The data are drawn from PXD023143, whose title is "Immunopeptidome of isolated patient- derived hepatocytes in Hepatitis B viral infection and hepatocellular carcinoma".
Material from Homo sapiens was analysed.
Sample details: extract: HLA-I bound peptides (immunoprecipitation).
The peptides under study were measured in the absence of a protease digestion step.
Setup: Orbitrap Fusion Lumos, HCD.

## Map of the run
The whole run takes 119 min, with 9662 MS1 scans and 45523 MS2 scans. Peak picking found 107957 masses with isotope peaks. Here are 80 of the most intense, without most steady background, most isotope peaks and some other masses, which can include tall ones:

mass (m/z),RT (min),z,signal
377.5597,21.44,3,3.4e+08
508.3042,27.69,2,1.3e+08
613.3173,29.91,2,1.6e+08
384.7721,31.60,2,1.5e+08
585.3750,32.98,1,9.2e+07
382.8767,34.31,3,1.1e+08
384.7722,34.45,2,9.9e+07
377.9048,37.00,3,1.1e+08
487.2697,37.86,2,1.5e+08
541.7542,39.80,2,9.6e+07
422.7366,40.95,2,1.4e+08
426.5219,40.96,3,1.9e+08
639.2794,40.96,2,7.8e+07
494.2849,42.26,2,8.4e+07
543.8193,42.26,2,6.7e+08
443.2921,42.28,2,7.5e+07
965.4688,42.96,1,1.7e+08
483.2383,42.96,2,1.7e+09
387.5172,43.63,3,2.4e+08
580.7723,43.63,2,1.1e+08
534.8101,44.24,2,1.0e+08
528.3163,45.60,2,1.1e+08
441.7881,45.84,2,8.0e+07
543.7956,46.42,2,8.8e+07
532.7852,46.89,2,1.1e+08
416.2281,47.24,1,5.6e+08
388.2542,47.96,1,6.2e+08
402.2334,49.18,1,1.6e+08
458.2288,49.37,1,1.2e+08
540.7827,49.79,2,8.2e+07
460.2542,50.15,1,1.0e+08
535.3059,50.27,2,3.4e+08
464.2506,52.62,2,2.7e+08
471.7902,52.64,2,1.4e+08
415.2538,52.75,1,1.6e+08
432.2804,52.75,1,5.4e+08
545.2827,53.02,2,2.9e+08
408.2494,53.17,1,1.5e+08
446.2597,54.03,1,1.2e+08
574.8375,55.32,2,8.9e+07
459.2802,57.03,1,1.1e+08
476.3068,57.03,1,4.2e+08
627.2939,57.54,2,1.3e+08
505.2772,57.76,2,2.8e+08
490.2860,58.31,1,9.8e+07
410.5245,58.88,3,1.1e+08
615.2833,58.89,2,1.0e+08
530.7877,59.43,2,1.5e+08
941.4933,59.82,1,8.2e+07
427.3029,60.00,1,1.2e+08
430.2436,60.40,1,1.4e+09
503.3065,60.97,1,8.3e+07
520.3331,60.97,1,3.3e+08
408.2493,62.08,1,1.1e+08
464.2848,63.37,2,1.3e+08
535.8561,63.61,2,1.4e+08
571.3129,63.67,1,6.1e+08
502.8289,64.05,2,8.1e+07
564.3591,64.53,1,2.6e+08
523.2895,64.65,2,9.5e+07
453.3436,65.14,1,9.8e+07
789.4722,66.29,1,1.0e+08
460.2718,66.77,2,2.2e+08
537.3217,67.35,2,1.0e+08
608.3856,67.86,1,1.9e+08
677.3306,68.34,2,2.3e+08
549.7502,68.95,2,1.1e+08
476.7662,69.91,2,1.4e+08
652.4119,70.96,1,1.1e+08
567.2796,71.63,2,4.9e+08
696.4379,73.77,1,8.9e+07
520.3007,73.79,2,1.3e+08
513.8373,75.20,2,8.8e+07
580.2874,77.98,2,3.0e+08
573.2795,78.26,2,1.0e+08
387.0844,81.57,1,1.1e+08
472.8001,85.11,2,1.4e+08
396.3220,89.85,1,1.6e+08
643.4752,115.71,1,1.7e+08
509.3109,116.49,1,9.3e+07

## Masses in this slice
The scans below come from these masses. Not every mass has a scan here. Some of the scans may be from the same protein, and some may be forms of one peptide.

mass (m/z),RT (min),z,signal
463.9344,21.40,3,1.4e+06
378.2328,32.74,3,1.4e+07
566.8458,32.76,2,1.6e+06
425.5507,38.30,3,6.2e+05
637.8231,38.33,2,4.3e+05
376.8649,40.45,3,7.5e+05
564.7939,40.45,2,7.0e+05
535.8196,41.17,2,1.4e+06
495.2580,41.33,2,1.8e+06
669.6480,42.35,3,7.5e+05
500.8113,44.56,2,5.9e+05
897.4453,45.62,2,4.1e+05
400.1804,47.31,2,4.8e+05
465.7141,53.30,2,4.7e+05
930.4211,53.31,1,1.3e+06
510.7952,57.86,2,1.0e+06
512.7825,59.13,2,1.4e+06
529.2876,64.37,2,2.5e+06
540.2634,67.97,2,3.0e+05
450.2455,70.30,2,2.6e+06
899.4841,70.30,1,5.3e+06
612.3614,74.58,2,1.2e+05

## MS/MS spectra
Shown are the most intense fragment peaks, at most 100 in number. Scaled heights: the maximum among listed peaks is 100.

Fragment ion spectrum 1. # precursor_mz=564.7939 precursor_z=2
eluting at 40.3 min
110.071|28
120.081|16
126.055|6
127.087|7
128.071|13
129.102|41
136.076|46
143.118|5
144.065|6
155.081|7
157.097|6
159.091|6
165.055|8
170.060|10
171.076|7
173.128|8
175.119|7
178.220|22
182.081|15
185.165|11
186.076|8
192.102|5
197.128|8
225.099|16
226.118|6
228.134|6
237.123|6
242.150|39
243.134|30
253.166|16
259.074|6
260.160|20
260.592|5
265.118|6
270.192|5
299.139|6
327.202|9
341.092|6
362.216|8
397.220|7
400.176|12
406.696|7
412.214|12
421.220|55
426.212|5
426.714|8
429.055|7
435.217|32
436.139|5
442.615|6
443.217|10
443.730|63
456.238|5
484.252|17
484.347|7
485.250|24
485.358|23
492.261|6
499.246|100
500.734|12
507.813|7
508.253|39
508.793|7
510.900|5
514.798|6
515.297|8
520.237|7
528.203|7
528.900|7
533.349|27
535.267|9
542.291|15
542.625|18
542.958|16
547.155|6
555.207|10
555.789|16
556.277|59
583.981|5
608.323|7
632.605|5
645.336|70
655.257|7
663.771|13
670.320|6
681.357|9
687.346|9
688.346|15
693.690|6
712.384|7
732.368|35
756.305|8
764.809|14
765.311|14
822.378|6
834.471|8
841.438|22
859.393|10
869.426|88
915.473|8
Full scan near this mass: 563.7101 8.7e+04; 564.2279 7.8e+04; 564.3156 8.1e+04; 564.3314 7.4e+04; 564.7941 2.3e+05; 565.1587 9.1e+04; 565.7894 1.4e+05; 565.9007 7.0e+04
Rank 1: IRYPDSHQL
ID confidence: almost certain, 99%
Peak assignments:
| m/z | ion |
|---|---|
| 499.246 | b8++ |
| 869.426 | b7 |
| 645.336 | b5 |
| 556.277 | p-NH3++ |
| 136.076 | imm Y |
| 508.253 | y8++ |
| 242.150 | y2-H2O |
| 732.368 | b6 |
| 435.217 | b7++ |
| 243.134 | y2-NH3 |
| 110.071 | imm H |
| 260.160 | y2 |
| 484.252 | y4 |
| 253.166 | b2-NH3 |
| 225.099 | internal-SH |
| 555.789 | p-H2O++ |
| 859.393 | y7 |
| 397.220 | y3 |
| 426.212 | b7-H2O++ |
| 270.192 | b2 |

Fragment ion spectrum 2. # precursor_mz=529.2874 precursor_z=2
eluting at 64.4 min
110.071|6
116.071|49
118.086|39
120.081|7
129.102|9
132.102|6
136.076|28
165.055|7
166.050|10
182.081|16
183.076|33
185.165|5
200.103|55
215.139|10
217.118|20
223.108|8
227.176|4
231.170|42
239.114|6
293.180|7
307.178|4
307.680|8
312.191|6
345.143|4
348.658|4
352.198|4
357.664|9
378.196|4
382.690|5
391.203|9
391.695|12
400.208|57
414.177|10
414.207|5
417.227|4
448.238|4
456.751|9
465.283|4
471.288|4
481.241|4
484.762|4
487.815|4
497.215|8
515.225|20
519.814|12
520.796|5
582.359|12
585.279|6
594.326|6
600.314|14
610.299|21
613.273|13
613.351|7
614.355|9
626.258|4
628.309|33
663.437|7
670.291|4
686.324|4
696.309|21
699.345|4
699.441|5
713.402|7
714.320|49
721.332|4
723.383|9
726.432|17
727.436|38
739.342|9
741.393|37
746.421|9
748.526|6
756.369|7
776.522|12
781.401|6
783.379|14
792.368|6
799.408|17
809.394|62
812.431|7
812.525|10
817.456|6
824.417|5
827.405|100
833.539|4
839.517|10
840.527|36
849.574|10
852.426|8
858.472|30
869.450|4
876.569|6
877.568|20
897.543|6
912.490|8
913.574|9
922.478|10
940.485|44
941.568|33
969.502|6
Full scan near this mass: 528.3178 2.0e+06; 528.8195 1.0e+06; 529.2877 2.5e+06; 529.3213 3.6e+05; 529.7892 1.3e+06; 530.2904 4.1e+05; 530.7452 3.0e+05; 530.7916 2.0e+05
Rank 1: AQFEHTLLV
ID confidence: almost certain, 99%
Peak assignments:
| m/z | ion |
|---|---|
| 827.405 | b7 |
| 809.394 | b7-H2O |
| 200.103 | b2 |
| 714.320 | b6 |
| 940.485 | b8 |
| 231.170 | y2 |
| 118.086 | y1 |
| 183.076 | b2-NH3 |
| 858.472 | y7 |
| 696.309 | b6-H2O |
| 515.225 | internal-FEHT |
| 799.408 | a7 |
| 613.273 | b5 |
| 582.359 | y5 |
| 414.177 | internal-FEH |
| 922.478 | b8-H2O |
| 357.664 | b6++ |
| 912.490 | a8 |
| 120.081 | imm F |
| 110.071 | imm H |
| 585.279 | a5 |
| 969.502 | y8-NH3 |
| 414.207 | b7++ |
| 465.283 | internal-HTLL |
| 348.658 | b6-H2O++ |
| 686.324 | a6 |
| 484.762 | y8-H2O++ |
| 481.241 | internal-EHTL |
| 352.198 | internal-HTL |

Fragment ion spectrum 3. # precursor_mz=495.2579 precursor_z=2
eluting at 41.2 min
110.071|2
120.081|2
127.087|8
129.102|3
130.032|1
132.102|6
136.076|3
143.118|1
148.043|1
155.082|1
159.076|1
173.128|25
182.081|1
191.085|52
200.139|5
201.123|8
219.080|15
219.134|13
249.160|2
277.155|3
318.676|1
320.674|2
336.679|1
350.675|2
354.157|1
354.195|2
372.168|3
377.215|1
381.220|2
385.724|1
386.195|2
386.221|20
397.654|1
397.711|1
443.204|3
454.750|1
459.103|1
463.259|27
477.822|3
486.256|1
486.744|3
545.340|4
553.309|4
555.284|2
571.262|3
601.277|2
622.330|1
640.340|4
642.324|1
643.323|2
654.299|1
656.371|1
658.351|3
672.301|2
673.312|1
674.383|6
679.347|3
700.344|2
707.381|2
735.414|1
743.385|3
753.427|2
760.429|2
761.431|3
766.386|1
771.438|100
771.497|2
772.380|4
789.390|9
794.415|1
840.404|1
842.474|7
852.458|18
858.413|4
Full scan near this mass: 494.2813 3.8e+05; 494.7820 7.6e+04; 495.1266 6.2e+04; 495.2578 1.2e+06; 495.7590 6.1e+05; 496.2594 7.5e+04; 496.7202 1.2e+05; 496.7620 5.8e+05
Rank 1: M(+15.99)APERVASL
ID confidence: almost certain, 99%
Peak assignments:
| m/z | ion |
|---|---|
| 771.438 | y7 |
| 191.085 | a2 |
| 463.259 | p-CH4SO++ |
| 386.221 | y7++ |
| 219.080 | b2 |
| 219.134 | y2 |
| 201.123 | y2-H2O |
| 842.474 | y8 |
| 132.102 | y1 |
| 674.383 | y6 |
| 858.413 | b8 |
| 640.340 | internal-PERVAS |
| 545.340 | y5 |
| 553.309 | internal-PERVA |
| 486.744 | p-NH3++ |
| 700.344 | b6 |
| 753.427 | y7-H2O |
| 707.381 | b7-CH4SO |
| 386.195 | b7++ |
| 601.277 | b5 |
| 350.675 | b6++ |
| 840.404 | b8-H2O |
| 155.082 | b2-CH4SO |
| 377.215 | y7-H2O++ |
| 656.371 | y6-H2O |
| 794.415 | b8-CH4SO |
| 159.076 | internal-AS |
| 486.256 | p-H2O++ |

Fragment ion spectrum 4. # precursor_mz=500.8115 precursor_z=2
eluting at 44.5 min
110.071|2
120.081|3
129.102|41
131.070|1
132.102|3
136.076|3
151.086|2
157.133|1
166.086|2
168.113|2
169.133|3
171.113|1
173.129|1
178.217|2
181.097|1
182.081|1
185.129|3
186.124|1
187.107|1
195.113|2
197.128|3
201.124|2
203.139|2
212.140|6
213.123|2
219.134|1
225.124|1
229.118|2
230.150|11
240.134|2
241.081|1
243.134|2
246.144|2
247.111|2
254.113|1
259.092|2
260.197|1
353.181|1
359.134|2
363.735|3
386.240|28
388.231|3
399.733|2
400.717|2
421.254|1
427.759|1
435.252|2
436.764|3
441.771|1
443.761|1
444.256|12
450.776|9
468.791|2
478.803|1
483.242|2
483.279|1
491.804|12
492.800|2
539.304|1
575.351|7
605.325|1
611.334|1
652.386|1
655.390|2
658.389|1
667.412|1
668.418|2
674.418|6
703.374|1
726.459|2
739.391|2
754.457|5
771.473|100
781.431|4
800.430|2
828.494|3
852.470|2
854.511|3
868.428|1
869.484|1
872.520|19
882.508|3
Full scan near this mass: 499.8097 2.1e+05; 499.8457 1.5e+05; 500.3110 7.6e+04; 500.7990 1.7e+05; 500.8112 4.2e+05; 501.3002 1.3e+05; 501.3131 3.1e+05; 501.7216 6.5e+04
Rank 1: KTPVSRLSL
ID confidence: almost certain, 99%
Peak assignments:
| m/z | ion |
|---|---|
| 771.473 | y7 |
| 386.240 | y7++ |
| 872.520 | y8 |
| 444.256 | internal-SRLS |
| 491.804 | p-H2O++ |
| 230.150 | b2 |
| 575.351 | y5 |
| 212.140 | b2-H2O |
| 674.418 | y6 |
| 132.102 | y1 |
| 436.764 | y8++ |
| 197.128 | internal-PV |
| 854.511 | y8-H2O |
| 169.133 | internal-PV-CO |
| 213.123 | b2-NH3 |
| 201.124 | y2-H2O |
| 219.134 | y2 |
| 427.759 | y8-H2O++ |
| 187.107 | internal-VS |

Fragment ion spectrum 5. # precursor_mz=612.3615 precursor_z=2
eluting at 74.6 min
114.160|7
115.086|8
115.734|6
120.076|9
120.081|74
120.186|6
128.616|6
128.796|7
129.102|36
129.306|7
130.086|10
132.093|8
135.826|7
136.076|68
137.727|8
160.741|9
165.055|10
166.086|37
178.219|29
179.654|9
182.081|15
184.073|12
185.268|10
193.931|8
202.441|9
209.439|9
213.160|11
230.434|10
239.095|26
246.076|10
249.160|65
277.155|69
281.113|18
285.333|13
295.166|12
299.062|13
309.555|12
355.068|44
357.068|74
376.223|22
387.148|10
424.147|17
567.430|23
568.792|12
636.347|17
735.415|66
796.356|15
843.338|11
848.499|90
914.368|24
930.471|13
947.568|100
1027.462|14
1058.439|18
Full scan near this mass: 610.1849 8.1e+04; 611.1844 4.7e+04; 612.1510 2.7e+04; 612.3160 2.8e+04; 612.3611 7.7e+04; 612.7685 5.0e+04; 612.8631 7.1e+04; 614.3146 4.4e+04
Rank 1: IYVIVTRNVF
ID confidence: almost certain, 99%
Peak assignments:
| m/z | ion |
|---|---|
| 947.568 | y8 |
| 848.499 | y7 |
| 120.081 | imm F |
| 277.155 | b2 |
| 136.076 | imm Y |
| 735.415 | y6 |
| 249.160 | a2 |
| 166.086 | y1 |
| 376.223 | b3 |
| 636.347 | y5 |
| 213.160 | internal-VI |

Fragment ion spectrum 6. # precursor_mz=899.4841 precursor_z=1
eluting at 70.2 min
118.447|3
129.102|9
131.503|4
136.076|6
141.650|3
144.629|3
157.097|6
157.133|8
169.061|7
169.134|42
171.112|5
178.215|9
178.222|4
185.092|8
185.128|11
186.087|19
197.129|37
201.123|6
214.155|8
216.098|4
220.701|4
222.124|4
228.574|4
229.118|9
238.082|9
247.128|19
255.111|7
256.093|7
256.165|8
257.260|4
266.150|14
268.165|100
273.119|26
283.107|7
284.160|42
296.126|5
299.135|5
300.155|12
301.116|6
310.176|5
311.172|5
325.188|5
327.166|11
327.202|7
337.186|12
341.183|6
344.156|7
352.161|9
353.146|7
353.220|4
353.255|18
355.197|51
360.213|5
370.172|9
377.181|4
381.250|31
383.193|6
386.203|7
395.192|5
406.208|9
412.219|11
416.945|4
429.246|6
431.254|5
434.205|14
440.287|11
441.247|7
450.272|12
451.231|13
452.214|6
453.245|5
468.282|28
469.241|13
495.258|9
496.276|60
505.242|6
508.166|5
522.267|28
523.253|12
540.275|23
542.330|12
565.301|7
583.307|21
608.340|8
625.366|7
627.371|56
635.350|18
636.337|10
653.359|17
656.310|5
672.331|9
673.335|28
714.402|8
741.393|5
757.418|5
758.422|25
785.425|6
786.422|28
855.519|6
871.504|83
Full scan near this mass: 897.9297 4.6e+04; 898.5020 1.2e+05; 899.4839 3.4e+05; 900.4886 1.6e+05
Rank 1: GQSPVALDI
ID confidence: almost certain, 99%
Peak assignments:
| m/z | ion |
|---|---|
| 268.165 | internal-PVA |
| 496.276 | internal-PVALD |
| 627.371 | y6 |
| 355.197 | internal-SPVA |
| 284.160 | internal-SPV |
| 381.250 | internal-PVAL |
| 522.267 | b6-H2O |
| 273.119 | b3 |
| 540.275 | b6 |
| 186.087 | b2 |
| 247.128 | y2 |
| 635.350 | b7-H2O |
| 653.359 | b7 |
| 266.150 | internal-SPV-H2O |
| 469.241 | b5 |
| 451.231 | b5-H2O |
| 523.253 | b6-NH3 |
| 300.155 | internal-ALD |
| 412.219 | internal-QSPV |
| 636.337 | b7-NH3 |
| 370.172 | b4 |
| 352.161 | b4-H2O |
| 229.118 | y2-H2O |
| 714.402 | y7 |
| 441.247 | a5 |
| 353.146 | b4-NH3 |
| 625.366 | a7 |
| 452.214 | b5-NH3 |
| 360.213 | y3 |
| 431.254 | y4 |

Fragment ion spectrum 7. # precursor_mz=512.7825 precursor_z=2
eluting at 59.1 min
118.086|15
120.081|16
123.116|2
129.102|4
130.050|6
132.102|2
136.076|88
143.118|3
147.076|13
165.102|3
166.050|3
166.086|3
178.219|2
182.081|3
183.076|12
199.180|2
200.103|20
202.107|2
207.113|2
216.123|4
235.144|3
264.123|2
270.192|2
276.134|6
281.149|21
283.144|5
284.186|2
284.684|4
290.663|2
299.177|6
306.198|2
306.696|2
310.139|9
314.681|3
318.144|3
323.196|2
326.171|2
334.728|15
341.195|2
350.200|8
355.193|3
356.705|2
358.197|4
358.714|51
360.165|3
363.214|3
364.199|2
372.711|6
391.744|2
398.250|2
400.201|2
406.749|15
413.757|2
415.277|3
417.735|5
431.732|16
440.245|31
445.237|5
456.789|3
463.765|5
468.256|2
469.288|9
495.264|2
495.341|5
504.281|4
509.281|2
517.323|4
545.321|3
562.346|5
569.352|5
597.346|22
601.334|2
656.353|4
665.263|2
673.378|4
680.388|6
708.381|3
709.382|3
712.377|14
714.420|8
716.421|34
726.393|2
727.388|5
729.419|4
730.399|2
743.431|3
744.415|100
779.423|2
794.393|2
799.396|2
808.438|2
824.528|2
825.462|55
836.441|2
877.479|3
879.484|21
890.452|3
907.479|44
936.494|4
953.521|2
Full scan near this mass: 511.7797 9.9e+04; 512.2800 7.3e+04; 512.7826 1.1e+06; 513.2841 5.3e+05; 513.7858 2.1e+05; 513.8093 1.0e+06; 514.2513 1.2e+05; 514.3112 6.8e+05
Rank 1: AQLRQFYV
ID confidence: almost certain, 99%
Peak assignments:
| m/z | ion |
|---|---|
| 744.415 | b6 |
| 136.076 | imm Y |
| 825.462 | y6 |
| 907.479 | b7 |
| 716.421 | a6 |
| 597.346 | b5 |
| 281.149 | y2 |
| 879.484 | a7 |
| 200.103 | b2 |
| 120.081 | imm F |
| 118.086 | y1 |
| 712.377 | y5 |
| 183.076 | b2-NH3 |
| 469.288 | b4 |
| 299.177 | b5++ |
| 372.711 | b6++ |
| 276.134 | internal-QF |
| 727.388 | b6-NH3 |
| 569.352 | a5 |
| 445.237 | b7-H2O++ |
| 936.494 | y7-NH3 |
| 545.321 | internal-LRQF |
| 890.452 | b7-NH3 |
| 398.250 | internal-QLR |
| 364.199 | b6-NH3++ |
| 808.438 | y6-NH3 |
| 290.663 | b5-NH3++ |
| 270.192 | internal-LR |
| 953.521 | y7 |

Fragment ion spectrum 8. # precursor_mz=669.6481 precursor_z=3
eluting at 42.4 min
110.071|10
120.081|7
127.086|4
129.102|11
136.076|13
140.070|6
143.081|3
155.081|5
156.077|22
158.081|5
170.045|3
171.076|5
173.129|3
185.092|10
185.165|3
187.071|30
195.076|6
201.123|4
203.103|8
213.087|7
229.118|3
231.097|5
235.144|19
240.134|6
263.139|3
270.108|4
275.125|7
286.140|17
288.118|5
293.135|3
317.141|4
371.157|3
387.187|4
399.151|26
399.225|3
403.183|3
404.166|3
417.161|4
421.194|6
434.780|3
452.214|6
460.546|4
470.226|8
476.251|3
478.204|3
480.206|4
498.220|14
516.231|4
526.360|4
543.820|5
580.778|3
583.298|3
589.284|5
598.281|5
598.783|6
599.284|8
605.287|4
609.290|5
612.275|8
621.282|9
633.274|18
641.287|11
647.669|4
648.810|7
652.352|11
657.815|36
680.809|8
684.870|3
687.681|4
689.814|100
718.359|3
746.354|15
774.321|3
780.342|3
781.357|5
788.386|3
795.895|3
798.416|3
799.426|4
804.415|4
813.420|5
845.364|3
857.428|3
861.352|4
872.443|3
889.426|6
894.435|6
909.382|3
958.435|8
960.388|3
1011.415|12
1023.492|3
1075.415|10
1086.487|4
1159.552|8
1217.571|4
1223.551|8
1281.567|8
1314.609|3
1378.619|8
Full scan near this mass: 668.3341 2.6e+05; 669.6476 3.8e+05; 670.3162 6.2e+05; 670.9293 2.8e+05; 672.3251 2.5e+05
Rank 1: ETGEVIPPM(+15.99)KEFPDQHH
ID confidence: almost certain, 99%
Peak assignments:
| m/z | ion |
|---|---|
| 689.814 | y11++ |
| 657.815 | y11-CH4SO++ |
| 187.071 | internal-GE |
| 399.151 | b4-H2O |
| 156.077 | y1 |
| 633.274 | y5 |
| 286.140 | internal-GEV |
| 746.354 | y12++ |
| 498.220 | b5-H2O |
| 641.287 | y10++ |
| 110.071 | imm H |
| 1378.619 | y11 |
| 1281.567 | y10 |
| 599.284 | internal-PPM(+15.99)KE |
| 203.103 | a2 |
| 680.809 | y11-H2O++ |
| 213.087 | b2-H2O |
| 120.081 | imm F |
| 275.125 | y2-H2O |
| 421.194 | y3 |
| 609.290 | y10-CH4SO++ |
| 288.118 | b3 |
| 231.097 | b2 |
| 1217.571 | y10-CH4SO |
| 516.231 | b5 |
| 317.141 | y5++ |
| 201.123 | internal-EV-CO |
| 417.161 | b4 |
| 270.108 | b3-H2O |
| 387.187 | internal-TGEV |
| 229.118 | internal-EV |
| 293.135 | y2 |
| 795.895 | y13++ |
| 404.166 | y3-NH3 |
| 909.382 | y7 |
| 403.183 | y3-H2O |
| 478.204 | internal-PDQH |
| 780.342 | y6 |
| 399.225 | internal-GEVI |

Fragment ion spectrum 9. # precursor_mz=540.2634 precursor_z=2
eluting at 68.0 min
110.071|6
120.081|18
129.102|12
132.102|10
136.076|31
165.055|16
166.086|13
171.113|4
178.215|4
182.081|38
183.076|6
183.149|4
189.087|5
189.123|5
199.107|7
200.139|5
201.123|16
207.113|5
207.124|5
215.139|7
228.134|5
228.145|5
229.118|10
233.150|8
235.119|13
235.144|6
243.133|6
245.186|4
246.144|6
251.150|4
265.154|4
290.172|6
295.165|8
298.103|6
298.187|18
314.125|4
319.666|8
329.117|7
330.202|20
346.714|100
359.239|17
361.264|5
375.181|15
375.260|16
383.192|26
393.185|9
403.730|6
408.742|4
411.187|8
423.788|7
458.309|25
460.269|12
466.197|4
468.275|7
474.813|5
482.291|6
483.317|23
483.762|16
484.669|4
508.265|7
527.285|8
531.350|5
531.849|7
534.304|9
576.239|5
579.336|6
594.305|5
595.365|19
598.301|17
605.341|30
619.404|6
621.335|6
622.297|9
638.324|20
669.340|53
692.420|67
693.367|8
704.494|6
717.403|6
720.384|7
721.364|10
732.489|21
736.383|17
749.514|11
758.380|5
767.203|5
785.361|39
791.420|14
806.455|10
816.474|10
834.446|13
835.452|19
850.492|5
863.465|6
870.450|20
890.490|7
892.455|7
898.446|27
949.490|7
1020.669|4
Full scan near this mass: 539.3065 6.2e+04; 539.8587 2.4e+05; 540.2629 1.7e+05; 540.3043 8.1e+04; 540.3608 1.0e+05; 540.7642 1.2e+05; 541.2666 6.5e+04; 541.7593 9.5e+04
Rank 1: (-17.03)-QADIARM(+15.99)LY
ID confidence: almost certain, 99%
Peak assignments:
| m/z | ion |
|---|---|
| 669.340 | y5 |
| 785.361 | b7 |
| 182.081 | y1 |
| 136.076 | imm Y |
| 605.341 | y5-CH4SO |
| 898.446 | b8 |
| 383.192 | a4 |
| 638.324 | b6 |
| 870.450 | a8 |
| 598.301 | y4 |
| 375.181 | internal-ARM(+15.99) |
| 834.446 | b8-CH4SO |
| 721.364 | b7-CH4SO |
| 393.185 | b7++ |
| 534.304 | y4-CH4SO |
| 411.187 | b4 |
| 319.666 | b6++ |
| 295.165 | y2 |
| 508.265 | p-CH4SO++ |
| 298.103 | b3 |
| 183.076 | b2 |

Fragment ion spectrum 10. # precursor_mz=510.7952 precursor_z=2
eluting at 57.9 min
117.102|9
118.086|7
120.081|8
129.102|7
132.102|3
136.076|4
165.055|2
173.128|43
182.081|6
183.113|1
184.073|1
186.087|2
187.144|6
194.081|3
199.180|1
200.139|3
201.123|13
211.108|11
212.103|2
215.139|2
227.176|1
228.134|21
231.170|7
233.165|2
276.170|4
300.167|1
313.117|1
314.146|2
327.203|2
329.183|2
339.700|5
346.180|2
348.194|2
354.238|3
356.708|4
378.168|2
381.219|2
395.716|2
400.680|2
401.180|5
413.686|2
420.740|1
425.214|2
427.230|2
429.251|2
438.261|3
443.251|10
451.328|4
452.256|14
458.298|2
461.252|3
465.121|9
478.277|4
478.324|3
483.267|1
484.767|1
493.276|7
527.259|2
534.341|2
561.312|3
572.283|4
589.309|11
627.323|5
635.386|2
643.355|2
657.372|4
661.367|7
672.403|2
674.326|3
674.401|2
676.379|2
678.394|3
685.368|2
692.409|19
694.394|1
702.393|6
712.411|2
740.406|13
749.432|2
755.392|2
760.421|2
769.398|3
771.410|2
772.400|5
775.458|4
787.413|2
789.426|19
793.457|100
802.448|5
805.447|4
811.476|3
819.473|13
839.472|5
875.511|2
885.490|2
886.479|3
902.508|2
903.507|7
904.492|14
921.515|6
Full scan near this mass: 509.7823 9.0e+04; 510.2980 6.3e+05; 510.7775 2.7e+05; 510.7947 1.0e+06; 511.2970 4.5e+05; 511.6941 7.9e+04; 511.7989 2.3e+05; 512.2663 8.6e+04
Rank 1: VQTGTRFLV
ID confidence: almost certain, 99%
Peak assignments:
| m/z | ion |
|---|---|
| 793.457 | y7 |
| 228.134 | b2 |
| 692.409 | y6 |
| 904.492 | y8-NH3 |
| 452.256 | b8++ |
| 211.108 | b2-NH3 |
| 443.251 | b8-H2O++ |
| 120.081 | imm F |
| 231.170 | y2 |
| 903.507 | b8 |
| 118.086 | y1 |
| 921.515 | y8 |
| 886.479 | b8-NH3 |
| 200.139 | a2 |
| 329.183 | b3 |
| 674.401 | y6-H2O |
| 635.386 | y5 |
| 534.341 | y4 |
| 643.355 | b6 |
| 875.511 | a8 |
| 885.490 | b8-H2O |
| 395.716 | b7++ |

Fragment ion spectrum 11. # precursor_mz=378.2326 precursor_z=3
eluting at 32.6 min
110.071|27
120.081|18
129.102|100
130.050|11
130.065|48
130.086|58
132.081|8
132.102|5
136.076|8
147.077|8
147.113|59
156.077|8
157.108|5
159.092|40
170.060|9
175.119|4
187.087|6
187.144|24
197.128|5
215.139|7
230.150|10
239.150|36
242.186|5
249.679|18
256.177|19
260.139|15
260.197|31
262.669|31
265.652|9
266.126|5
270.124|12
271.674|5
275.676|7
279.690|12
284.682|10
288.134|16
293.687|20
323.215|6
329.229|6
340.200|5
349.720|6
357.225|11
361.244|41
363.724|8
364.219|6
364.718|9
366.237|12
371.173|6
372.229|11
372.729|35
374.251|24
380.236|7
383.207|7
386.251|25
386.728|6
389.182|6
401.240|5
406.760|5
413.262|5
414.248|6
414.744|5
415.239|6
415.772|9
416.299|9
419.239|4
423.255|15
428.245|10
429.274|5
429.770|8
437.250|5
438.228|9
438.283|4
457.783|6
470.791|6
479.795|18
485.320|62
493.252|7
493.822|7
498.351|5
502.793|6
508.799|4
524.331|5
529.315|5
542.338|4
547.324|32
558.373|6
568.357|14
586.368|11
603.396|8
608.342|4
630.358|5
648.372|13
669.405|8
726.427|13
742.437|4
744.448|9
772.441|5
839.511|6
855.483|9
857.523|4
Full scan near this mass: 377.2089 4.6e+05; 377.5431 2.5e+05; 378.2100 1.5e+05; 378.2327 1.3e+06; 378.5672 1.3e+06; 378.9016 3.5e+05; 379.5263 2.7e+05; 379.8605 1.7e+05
Rank 1: VRTKTWTLK
ID confidence: almost certain, 99%
Peak assignments:
| m/z | ion |
|---|---|
| 129.102 | y1-H2O |
| 485.320 | b4 |
| 147.113 | y1 |
| 130.086 | y1-NH3 |
| 361.244 | y3 |
| 159.092 | imm W |
| 239.150 | b2-NH3 |
| 547.324 | y4 |
| 260.197 | y2 |
| 386.251 | internal-RTK |
| 187.144 | internal-TL-CO |
| 293.687 | b5++ |
| 256.177 | b2 |
| 120.081 | b2-NH3++ |
| 288.134 | internal-TW |
| 260.139 | internal-TW-CO |
| 568.357 | b5-H2O |
| 648.372 | y5 |
| 270.124 | internal-TW-H2O |
| 357.225 | b3 |
| 586.368 | b5 |
| 372.229 | p-H2O+++ |
| 428.245 | b7-H2O++ |
| 284.682 | b5-H2O++ |
| 230.150 | internal-TK |
| 265.652 | y4-NH3++ |
| 855.483 | b7-H2O |
| 744.448 | a6 |
| 215.139 | internal-TL |
| 329.229 | a3 |
| 389.182 | internal-TWT |
| 386.728 | b6++ |
| 558.373 | a5 |
| 371.173 | internal-TWT-H2O |
| 242.186 | y2-H2O |
| 529.315 | y4-H2O |
| 197.128 | internal-TL-H2O |
| 772.441 | b6 |
| 630.358 | y5-H2O |
| 340.200 | b3-NH3 |
| 437.250 | b7++ |
| 508.799 | y8-NH3++ |

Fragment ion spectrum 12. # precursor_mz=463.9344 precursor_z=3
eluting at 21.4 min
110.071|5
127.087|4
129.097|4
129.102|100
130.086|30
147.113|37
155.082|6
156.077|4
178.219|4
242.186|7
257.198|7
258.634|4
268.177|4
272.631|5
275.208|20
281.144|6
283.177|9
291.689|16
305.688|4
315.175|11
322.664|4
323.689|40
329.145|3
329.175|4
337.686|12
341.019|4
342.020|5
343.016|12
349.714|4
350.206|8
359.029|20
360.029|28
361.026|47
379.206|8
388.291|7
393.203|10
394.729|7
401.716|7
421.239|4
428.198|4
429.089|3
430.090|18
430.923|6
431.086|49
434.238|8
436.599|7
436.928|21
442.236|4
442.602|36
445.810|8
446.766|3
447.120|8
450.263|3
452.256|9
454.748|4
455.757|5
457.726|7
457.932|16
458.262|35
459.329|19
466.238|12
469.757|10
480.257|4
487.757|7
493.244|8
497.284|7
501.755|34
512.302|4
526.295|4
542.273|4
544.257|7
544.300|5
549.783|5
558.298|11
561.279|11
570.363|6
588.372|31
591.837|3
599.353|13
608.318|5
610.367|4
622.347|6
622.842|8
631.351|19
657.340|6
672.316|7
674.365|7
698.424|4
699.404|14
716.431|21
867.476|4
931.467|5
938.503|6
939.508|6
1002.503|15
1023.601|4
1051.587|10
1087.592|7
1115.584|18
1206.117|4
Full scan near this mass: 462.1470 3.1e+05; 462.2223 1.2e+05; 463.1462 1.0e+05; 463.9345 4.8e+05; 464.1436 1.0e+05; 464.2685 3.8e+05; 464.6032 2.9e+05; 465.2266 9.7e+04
Rank 1: KRM(+15.99)EIQEAIKK
ID confidence: almost certain, 99%
Peak assignments:
| m/z | ion |
|---|---|
| 129.102 | y1-H2O |
| 147.113 | y1 |
| 442.602 | p-CH4SO+++ |
| 458.262 | p-NH3+++ |
| 501.755 | b8++ |
| 588.372 | y5 |
| 130.086 | y1-NH3 |
| 716.431 | y6 |
| 275.208 | y2 |
| 631.351 | y10++ |
| 459.329 | y4 |
| 1115.584 | b9 |
| 457.932 | p-H2O+++ |
| 1002.503 | b8 |
| 699.404 | y6-NH3 |
| 599.353 | y10-CH4SO++ |
| 337.686 | b5++ |
| 466.238 | b7++ |
| 561.279 | b4 |
| 558.298 | b9++ |
| 393.203 | b6-NH3++ |
| 1051.587 | b9-CH4SO |
| 493.244 | b8-NH3++ |
| 350.206 | y6-NH3++ |
| 622.842 | y10-NH3++ |
| 457.726 | b7-NH3++ |
| 497.284 | b4-CH4SO |
| 257.198 | y2-H2O |
| 242.186 | internal-IK |
| 544.257 | b4-NH3 |
| 674.365 | b5 |
| 401.716 | b6++ |
| 388.291 | y3 |
| 1087.592 | a9 |
| 281.144 | b4++ |
| 570.363 | y5-H2O |
| 622.347 | b10++ |
| 657.340 | b5-NH3 |
| 939.508 | b8-CH4SO isotope |
| 938.503 | b8-CH4SO |
| 272.631 | b4-NH3++ |
| 544.300 | y9-H2O++ |
| 549.783 | b9-NH3++ |
| 931.467 | b7 |
| 698.424 | y6-H2O |
| 610.367 | b5-CH4SO |
| 349.714 | y6-H2O++ |
| 421.239 | y10+++ |
| 268.177 | b2-NH3 |
| 329.175 | b5-NH3++ |
| 329.145 | internal-QEA |

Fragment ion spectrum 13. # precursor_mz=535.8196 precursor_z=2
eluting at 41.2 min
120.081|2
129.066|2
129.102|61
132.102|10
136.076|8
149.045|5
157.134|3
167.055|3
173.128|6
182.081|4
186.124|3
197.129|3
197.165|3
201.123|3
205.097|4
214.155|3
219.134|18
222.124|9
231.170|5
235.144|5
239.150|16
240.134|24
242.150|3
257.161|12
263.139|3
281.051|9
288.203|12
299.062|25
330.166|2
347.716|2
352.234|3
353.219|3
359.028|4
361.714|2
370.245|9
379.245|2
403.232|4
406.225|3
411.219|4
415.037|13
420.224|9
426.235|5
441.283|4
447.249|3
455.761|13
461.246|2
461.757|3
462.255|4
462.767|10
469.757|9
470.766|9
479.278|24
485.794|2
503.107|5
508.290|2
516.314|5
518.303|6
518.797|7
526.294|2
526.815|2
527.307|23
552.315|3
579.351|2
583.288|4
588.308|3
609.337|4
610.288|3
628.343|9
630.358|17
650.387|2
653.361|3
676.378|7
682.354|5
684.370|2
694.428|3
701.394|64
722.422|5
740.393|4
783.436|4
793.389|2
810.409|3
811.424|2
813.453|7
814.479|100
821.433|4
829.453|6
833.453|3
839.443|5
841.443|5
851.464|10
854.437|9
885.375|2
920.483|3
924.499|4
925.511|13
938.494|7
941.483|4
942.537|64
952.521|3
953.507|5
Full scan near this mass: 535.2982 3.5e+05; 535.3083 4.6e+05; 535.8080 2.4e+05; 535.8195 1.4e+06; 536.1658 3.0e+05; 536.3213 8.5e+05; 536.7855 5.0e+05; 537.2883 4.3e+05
Rank 1: KQIANIDRI
ID confidence: almost certain, 99%
Peak assignments:
| m/z | ion |
|---|---|
| 814.479 | y7 |
| 942.537 | y8 |
| 701.394 | y6 |
| 240.134 | b2-NH3 |
| 527.307 | p-NH3++ |
| 630.358 | y5 |
| 239.150 | b2-H2O |
| 925.511 | y8-NH3 |
| 257.161 | b2 |
| 288.203 | y2 |
| 132.102 | y1 |
| 462.767 | y8-H2O++ |
| 370.245 | b3 |
| 516.314 | y4 |
| 783.436 | b7 |
| 403.232 | y3 |
| 441.283 | b4 |
| 353.219 | b3-NH3 |
| 352.234 | b3-H2O |
| 214.155 | internal-QI-CO |
| 461.757 | b8-NH3++ |
| 242.150 | internal-QI |
| 526.815 | p-H2O++ |
| 684.370 | y6-NH3 |
Probably co-isolated: KQYAGKYVL, charge 2, m/z 535.31; its peaks: y2 231.170, b3 420.224, y5 579.351, y6 650.387, b6 676.378, y7 813.453, b7 839.443

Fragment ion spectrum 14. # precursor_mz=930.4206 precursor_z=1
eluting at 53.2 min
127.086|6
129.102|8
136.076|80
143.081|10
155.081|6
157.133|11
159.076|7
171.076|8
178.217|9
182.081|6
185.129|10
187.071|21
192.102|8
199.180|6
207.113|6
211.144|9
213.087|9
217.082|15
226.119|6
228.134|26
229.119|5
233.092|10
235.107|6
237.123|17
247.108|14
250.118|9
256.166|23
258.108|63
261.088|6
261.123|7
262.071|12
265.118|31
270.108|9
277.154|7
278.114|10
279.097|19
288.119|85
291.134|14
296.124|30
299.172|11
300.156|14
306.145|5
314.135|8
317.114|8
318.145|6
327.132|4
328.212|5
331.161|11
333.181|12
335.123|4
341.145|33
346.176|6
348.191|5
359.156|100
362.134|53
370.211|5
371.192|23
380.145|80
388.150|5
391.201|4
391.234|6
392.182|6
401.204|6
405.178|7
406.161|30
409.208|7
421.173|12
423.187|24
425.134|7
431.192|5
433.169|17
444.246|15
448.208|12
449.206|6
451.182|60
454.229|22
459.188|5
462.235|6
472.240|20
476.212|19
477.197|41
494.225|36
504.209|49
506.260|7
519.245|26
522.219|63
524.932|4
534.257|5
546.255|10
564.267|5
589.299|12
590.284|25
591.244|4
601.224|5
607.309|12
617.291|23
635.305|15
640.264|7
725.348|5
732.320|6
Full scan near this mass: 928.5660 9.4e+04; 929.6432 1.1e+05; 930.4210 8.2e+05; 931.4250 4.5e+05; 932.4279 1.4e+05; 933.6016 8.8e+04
Rank 1: YTDAALNY
ID confidence: almost certain, 98%
Peak assignments:
| m/z | ion |
|---|---|
| 359.156 | internal-TDAA |
| 288.119 | internal-TDA |
| 136.076 | imm Y |
| 380.145 | b3 |
| 522.219 | b5 |
| 258.108 | internal-DAA |
| 451.182 | b4 |
| 504.209 | b5-H2O |
| 494.225 | a5 |
| 265.118 | b2 |
| 296.124 | y2 |
| 423.187 | a4 |
| 371.192 | internal-DAAL |
| 256.166 | internal-AAL |
| 617.291 | b6-H2O |
| 433.169 | b4-H2O |
| 237.123 | a2 |
| 635.305 | b6 |
| 607.309 | a6 |
| 299.172 | internal-ALN |
| 278.114 | y2-H2O |
| 270.108 | internal-TDA-H2O |
| 409.208 | y3 |
| 182.081 | y1 |
| 462.235 | y4-H2O |
| 732.320 | b7-NH3 |
| 534.257 | y5-NH3 |
| 370.211 | internal-AALN |

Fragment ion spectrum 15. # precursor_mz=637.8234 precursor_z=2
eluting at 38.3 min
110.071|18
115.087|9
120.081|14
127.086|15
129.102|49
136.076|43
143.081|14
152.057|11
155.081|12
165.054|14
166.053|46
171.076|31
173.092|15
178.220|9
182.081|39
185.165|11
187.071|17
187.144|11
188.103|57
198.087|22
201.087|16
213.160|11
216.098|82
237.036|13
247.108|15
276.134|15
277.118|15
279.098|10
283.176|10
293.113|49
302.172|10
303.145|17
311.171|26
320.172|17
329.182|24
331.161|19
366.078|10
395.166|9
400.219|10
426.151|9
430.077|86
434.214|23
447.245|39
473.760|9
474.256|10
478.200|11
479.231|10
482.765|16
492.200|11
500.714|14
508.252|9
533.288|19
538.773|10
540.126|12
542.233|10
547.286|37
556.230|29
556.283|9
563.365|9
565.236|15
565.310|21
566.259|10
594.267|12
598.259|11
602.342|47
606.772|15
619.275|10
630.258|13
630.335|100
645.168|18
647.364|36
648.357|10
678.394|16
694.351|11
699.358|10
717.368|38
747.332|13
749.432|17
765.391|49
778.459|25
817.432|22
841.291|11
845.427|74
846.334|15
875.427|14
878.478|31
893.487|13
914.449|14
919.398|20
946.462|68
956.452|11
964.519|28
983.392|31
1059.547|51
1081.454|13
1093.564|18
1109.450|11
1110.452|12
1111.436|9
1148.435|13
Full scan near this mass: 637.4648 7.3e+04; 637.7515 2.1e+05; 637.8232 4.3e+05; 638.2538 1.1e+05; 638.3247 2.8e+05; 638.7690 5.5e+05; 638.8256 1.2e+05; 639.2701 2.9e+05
Rank 1: NTIAKHIDAEY
ID confidence: almost certain, 99%
Peak assignments:
| m/z | ion |
|---|---|
| 216.098 | b2 |
| 946.462 | y8 |
| 188.103 | a2 |
| 1059.547 | y9 |
| 293.113 | y2-H2O |
| 136.076 | imm Y |
| 182.081 | y1 |
| 447.245 | b8++ |
| 547.286 | b10++ |
| 647.364 | b6-H2O |
| 964.519 | b9 |
| 311.171 | b3-H2O |
| 778.459 | b7 |
| 329.182 | b3 |
| 198.087 | b2-H2O |
| 110.071 | imm H |
| 1093.564 | b10 |
| 482.765 | b9++ |
| 875.427 | y7 |
| 747.332 | y6 |
| 893.487 | b8 |
| 474.256 | b9-NH3++ |
| 538.773 | b10-NH3++ |
| 400.219 | b4 |
| 473.760 | b9-H2O++ |
Probably co-isolated: KYM(+15.99)EDYHQF, charge 2, m/z 638.77; its peaks: y4 594.267, b6 846.334, b7 983.392, y8 1148.435

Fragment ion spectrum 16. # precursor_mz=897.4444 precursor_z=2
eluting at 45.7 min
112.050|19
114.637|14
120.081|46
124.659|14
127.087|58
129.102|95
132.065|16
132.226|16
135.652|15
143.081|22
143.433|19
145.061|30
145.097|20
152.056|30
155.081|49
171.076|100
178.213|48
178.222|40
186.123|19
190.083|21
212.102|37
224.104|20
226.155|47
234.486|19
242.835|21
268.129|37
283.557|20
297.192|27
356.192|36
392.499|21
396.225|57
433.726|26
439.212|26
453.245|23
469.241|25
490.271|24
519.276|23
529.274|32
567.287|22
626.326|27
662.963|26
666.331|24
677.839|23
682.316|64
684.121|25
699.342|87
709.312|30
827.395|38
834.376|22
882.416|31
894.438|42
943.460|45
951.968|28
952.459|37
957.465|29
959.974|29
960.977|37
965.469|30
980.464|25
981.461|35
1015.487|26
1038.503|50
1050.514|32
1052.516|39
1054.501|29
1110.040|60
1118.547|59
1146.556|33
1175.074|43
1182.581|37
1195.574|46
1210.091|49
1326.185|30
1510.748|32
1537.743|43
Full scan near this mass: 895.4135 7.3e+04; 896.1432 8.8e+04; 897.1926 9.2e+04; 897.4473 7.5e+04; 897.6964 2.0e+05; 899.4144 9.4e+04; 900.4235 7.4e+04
Rank 1: no confident match

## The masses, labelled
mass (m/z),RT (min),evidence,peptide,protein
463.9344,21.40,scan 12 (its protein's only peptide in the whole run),KRM(+15.99)EIQEAIKK,SMARCD2 (rests on one peptide)
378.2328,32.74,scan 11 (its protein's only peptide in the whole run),VRTKTWTLK,PTGR1 (rests on one peptide)
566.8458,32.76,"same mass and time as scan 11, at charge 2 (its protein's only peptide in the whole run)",VRTKTWTLK,PTGR1 (rests on one peptide)
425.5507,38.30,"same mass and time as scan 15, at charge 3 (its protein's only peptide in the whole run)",NTIAKHIDAEY,ACADSB (rests on one peptide)
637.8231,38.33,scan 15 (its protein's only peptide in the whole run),NTIAKHIDAEY,ACADSB (rests on one peptide)
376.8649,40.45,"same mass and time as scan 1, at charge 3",IRYPDSHQL,G3BP2
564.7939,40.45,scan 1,IRYPDSHQL,G3BP2
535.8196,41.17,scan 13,KQIANIDRI,ZMYND11
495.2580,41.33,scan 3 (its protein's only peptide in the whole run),M(+15.99)APERVASL,FANCC (rests on one peptide)
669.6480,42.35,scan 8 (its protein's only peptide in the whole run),ETGEVIPPM(+15.99)KEFPDQHH,NDUFB6 (rests on one peptide)
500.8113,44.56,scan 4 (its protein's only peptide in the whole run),KTPVSRLSL,NR4A2 (rests on one peptide)
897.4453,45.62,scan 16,unknown,-
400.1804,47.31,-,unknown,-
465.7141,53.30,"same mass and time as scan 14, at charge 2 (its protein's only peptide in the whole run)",YTDAALNY,TTC21B (rests on one peptide)
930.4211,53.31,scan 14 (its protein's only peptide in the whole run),YTDAALNY,TTC21B (rests on one peptide)
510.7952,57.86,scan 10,VQTGTRFLV,HSD3B7
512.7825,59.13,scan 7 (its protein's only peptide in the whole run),AQLRQFYV,F5 (rests on one peptide)
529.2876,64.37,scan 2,AQFEHTLLV,METAP1
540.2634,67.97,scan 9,(-17.03)-QADIARM(+15.99)LY,ZMYND11
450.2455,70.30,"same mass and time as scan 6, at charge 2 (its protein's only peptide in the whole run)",GQSPVALDI,SH3TC1 (rests on one peptide)
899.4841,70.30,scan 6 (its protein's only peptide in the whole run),GQSPVALDI,SH3TC1 (rests on one peptide)
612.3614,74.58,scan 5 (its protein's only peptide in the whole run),IYVIVTRNVF,PIP4K2A (rests on one peptide)

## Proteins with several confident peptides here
- Scans 9 and 13: 2 peptides of Zinc finger MYND domain-containing protein 11 (ZMYND11, Q15326). These scans cover residues 29-37 and 237-245 of its 602 residues.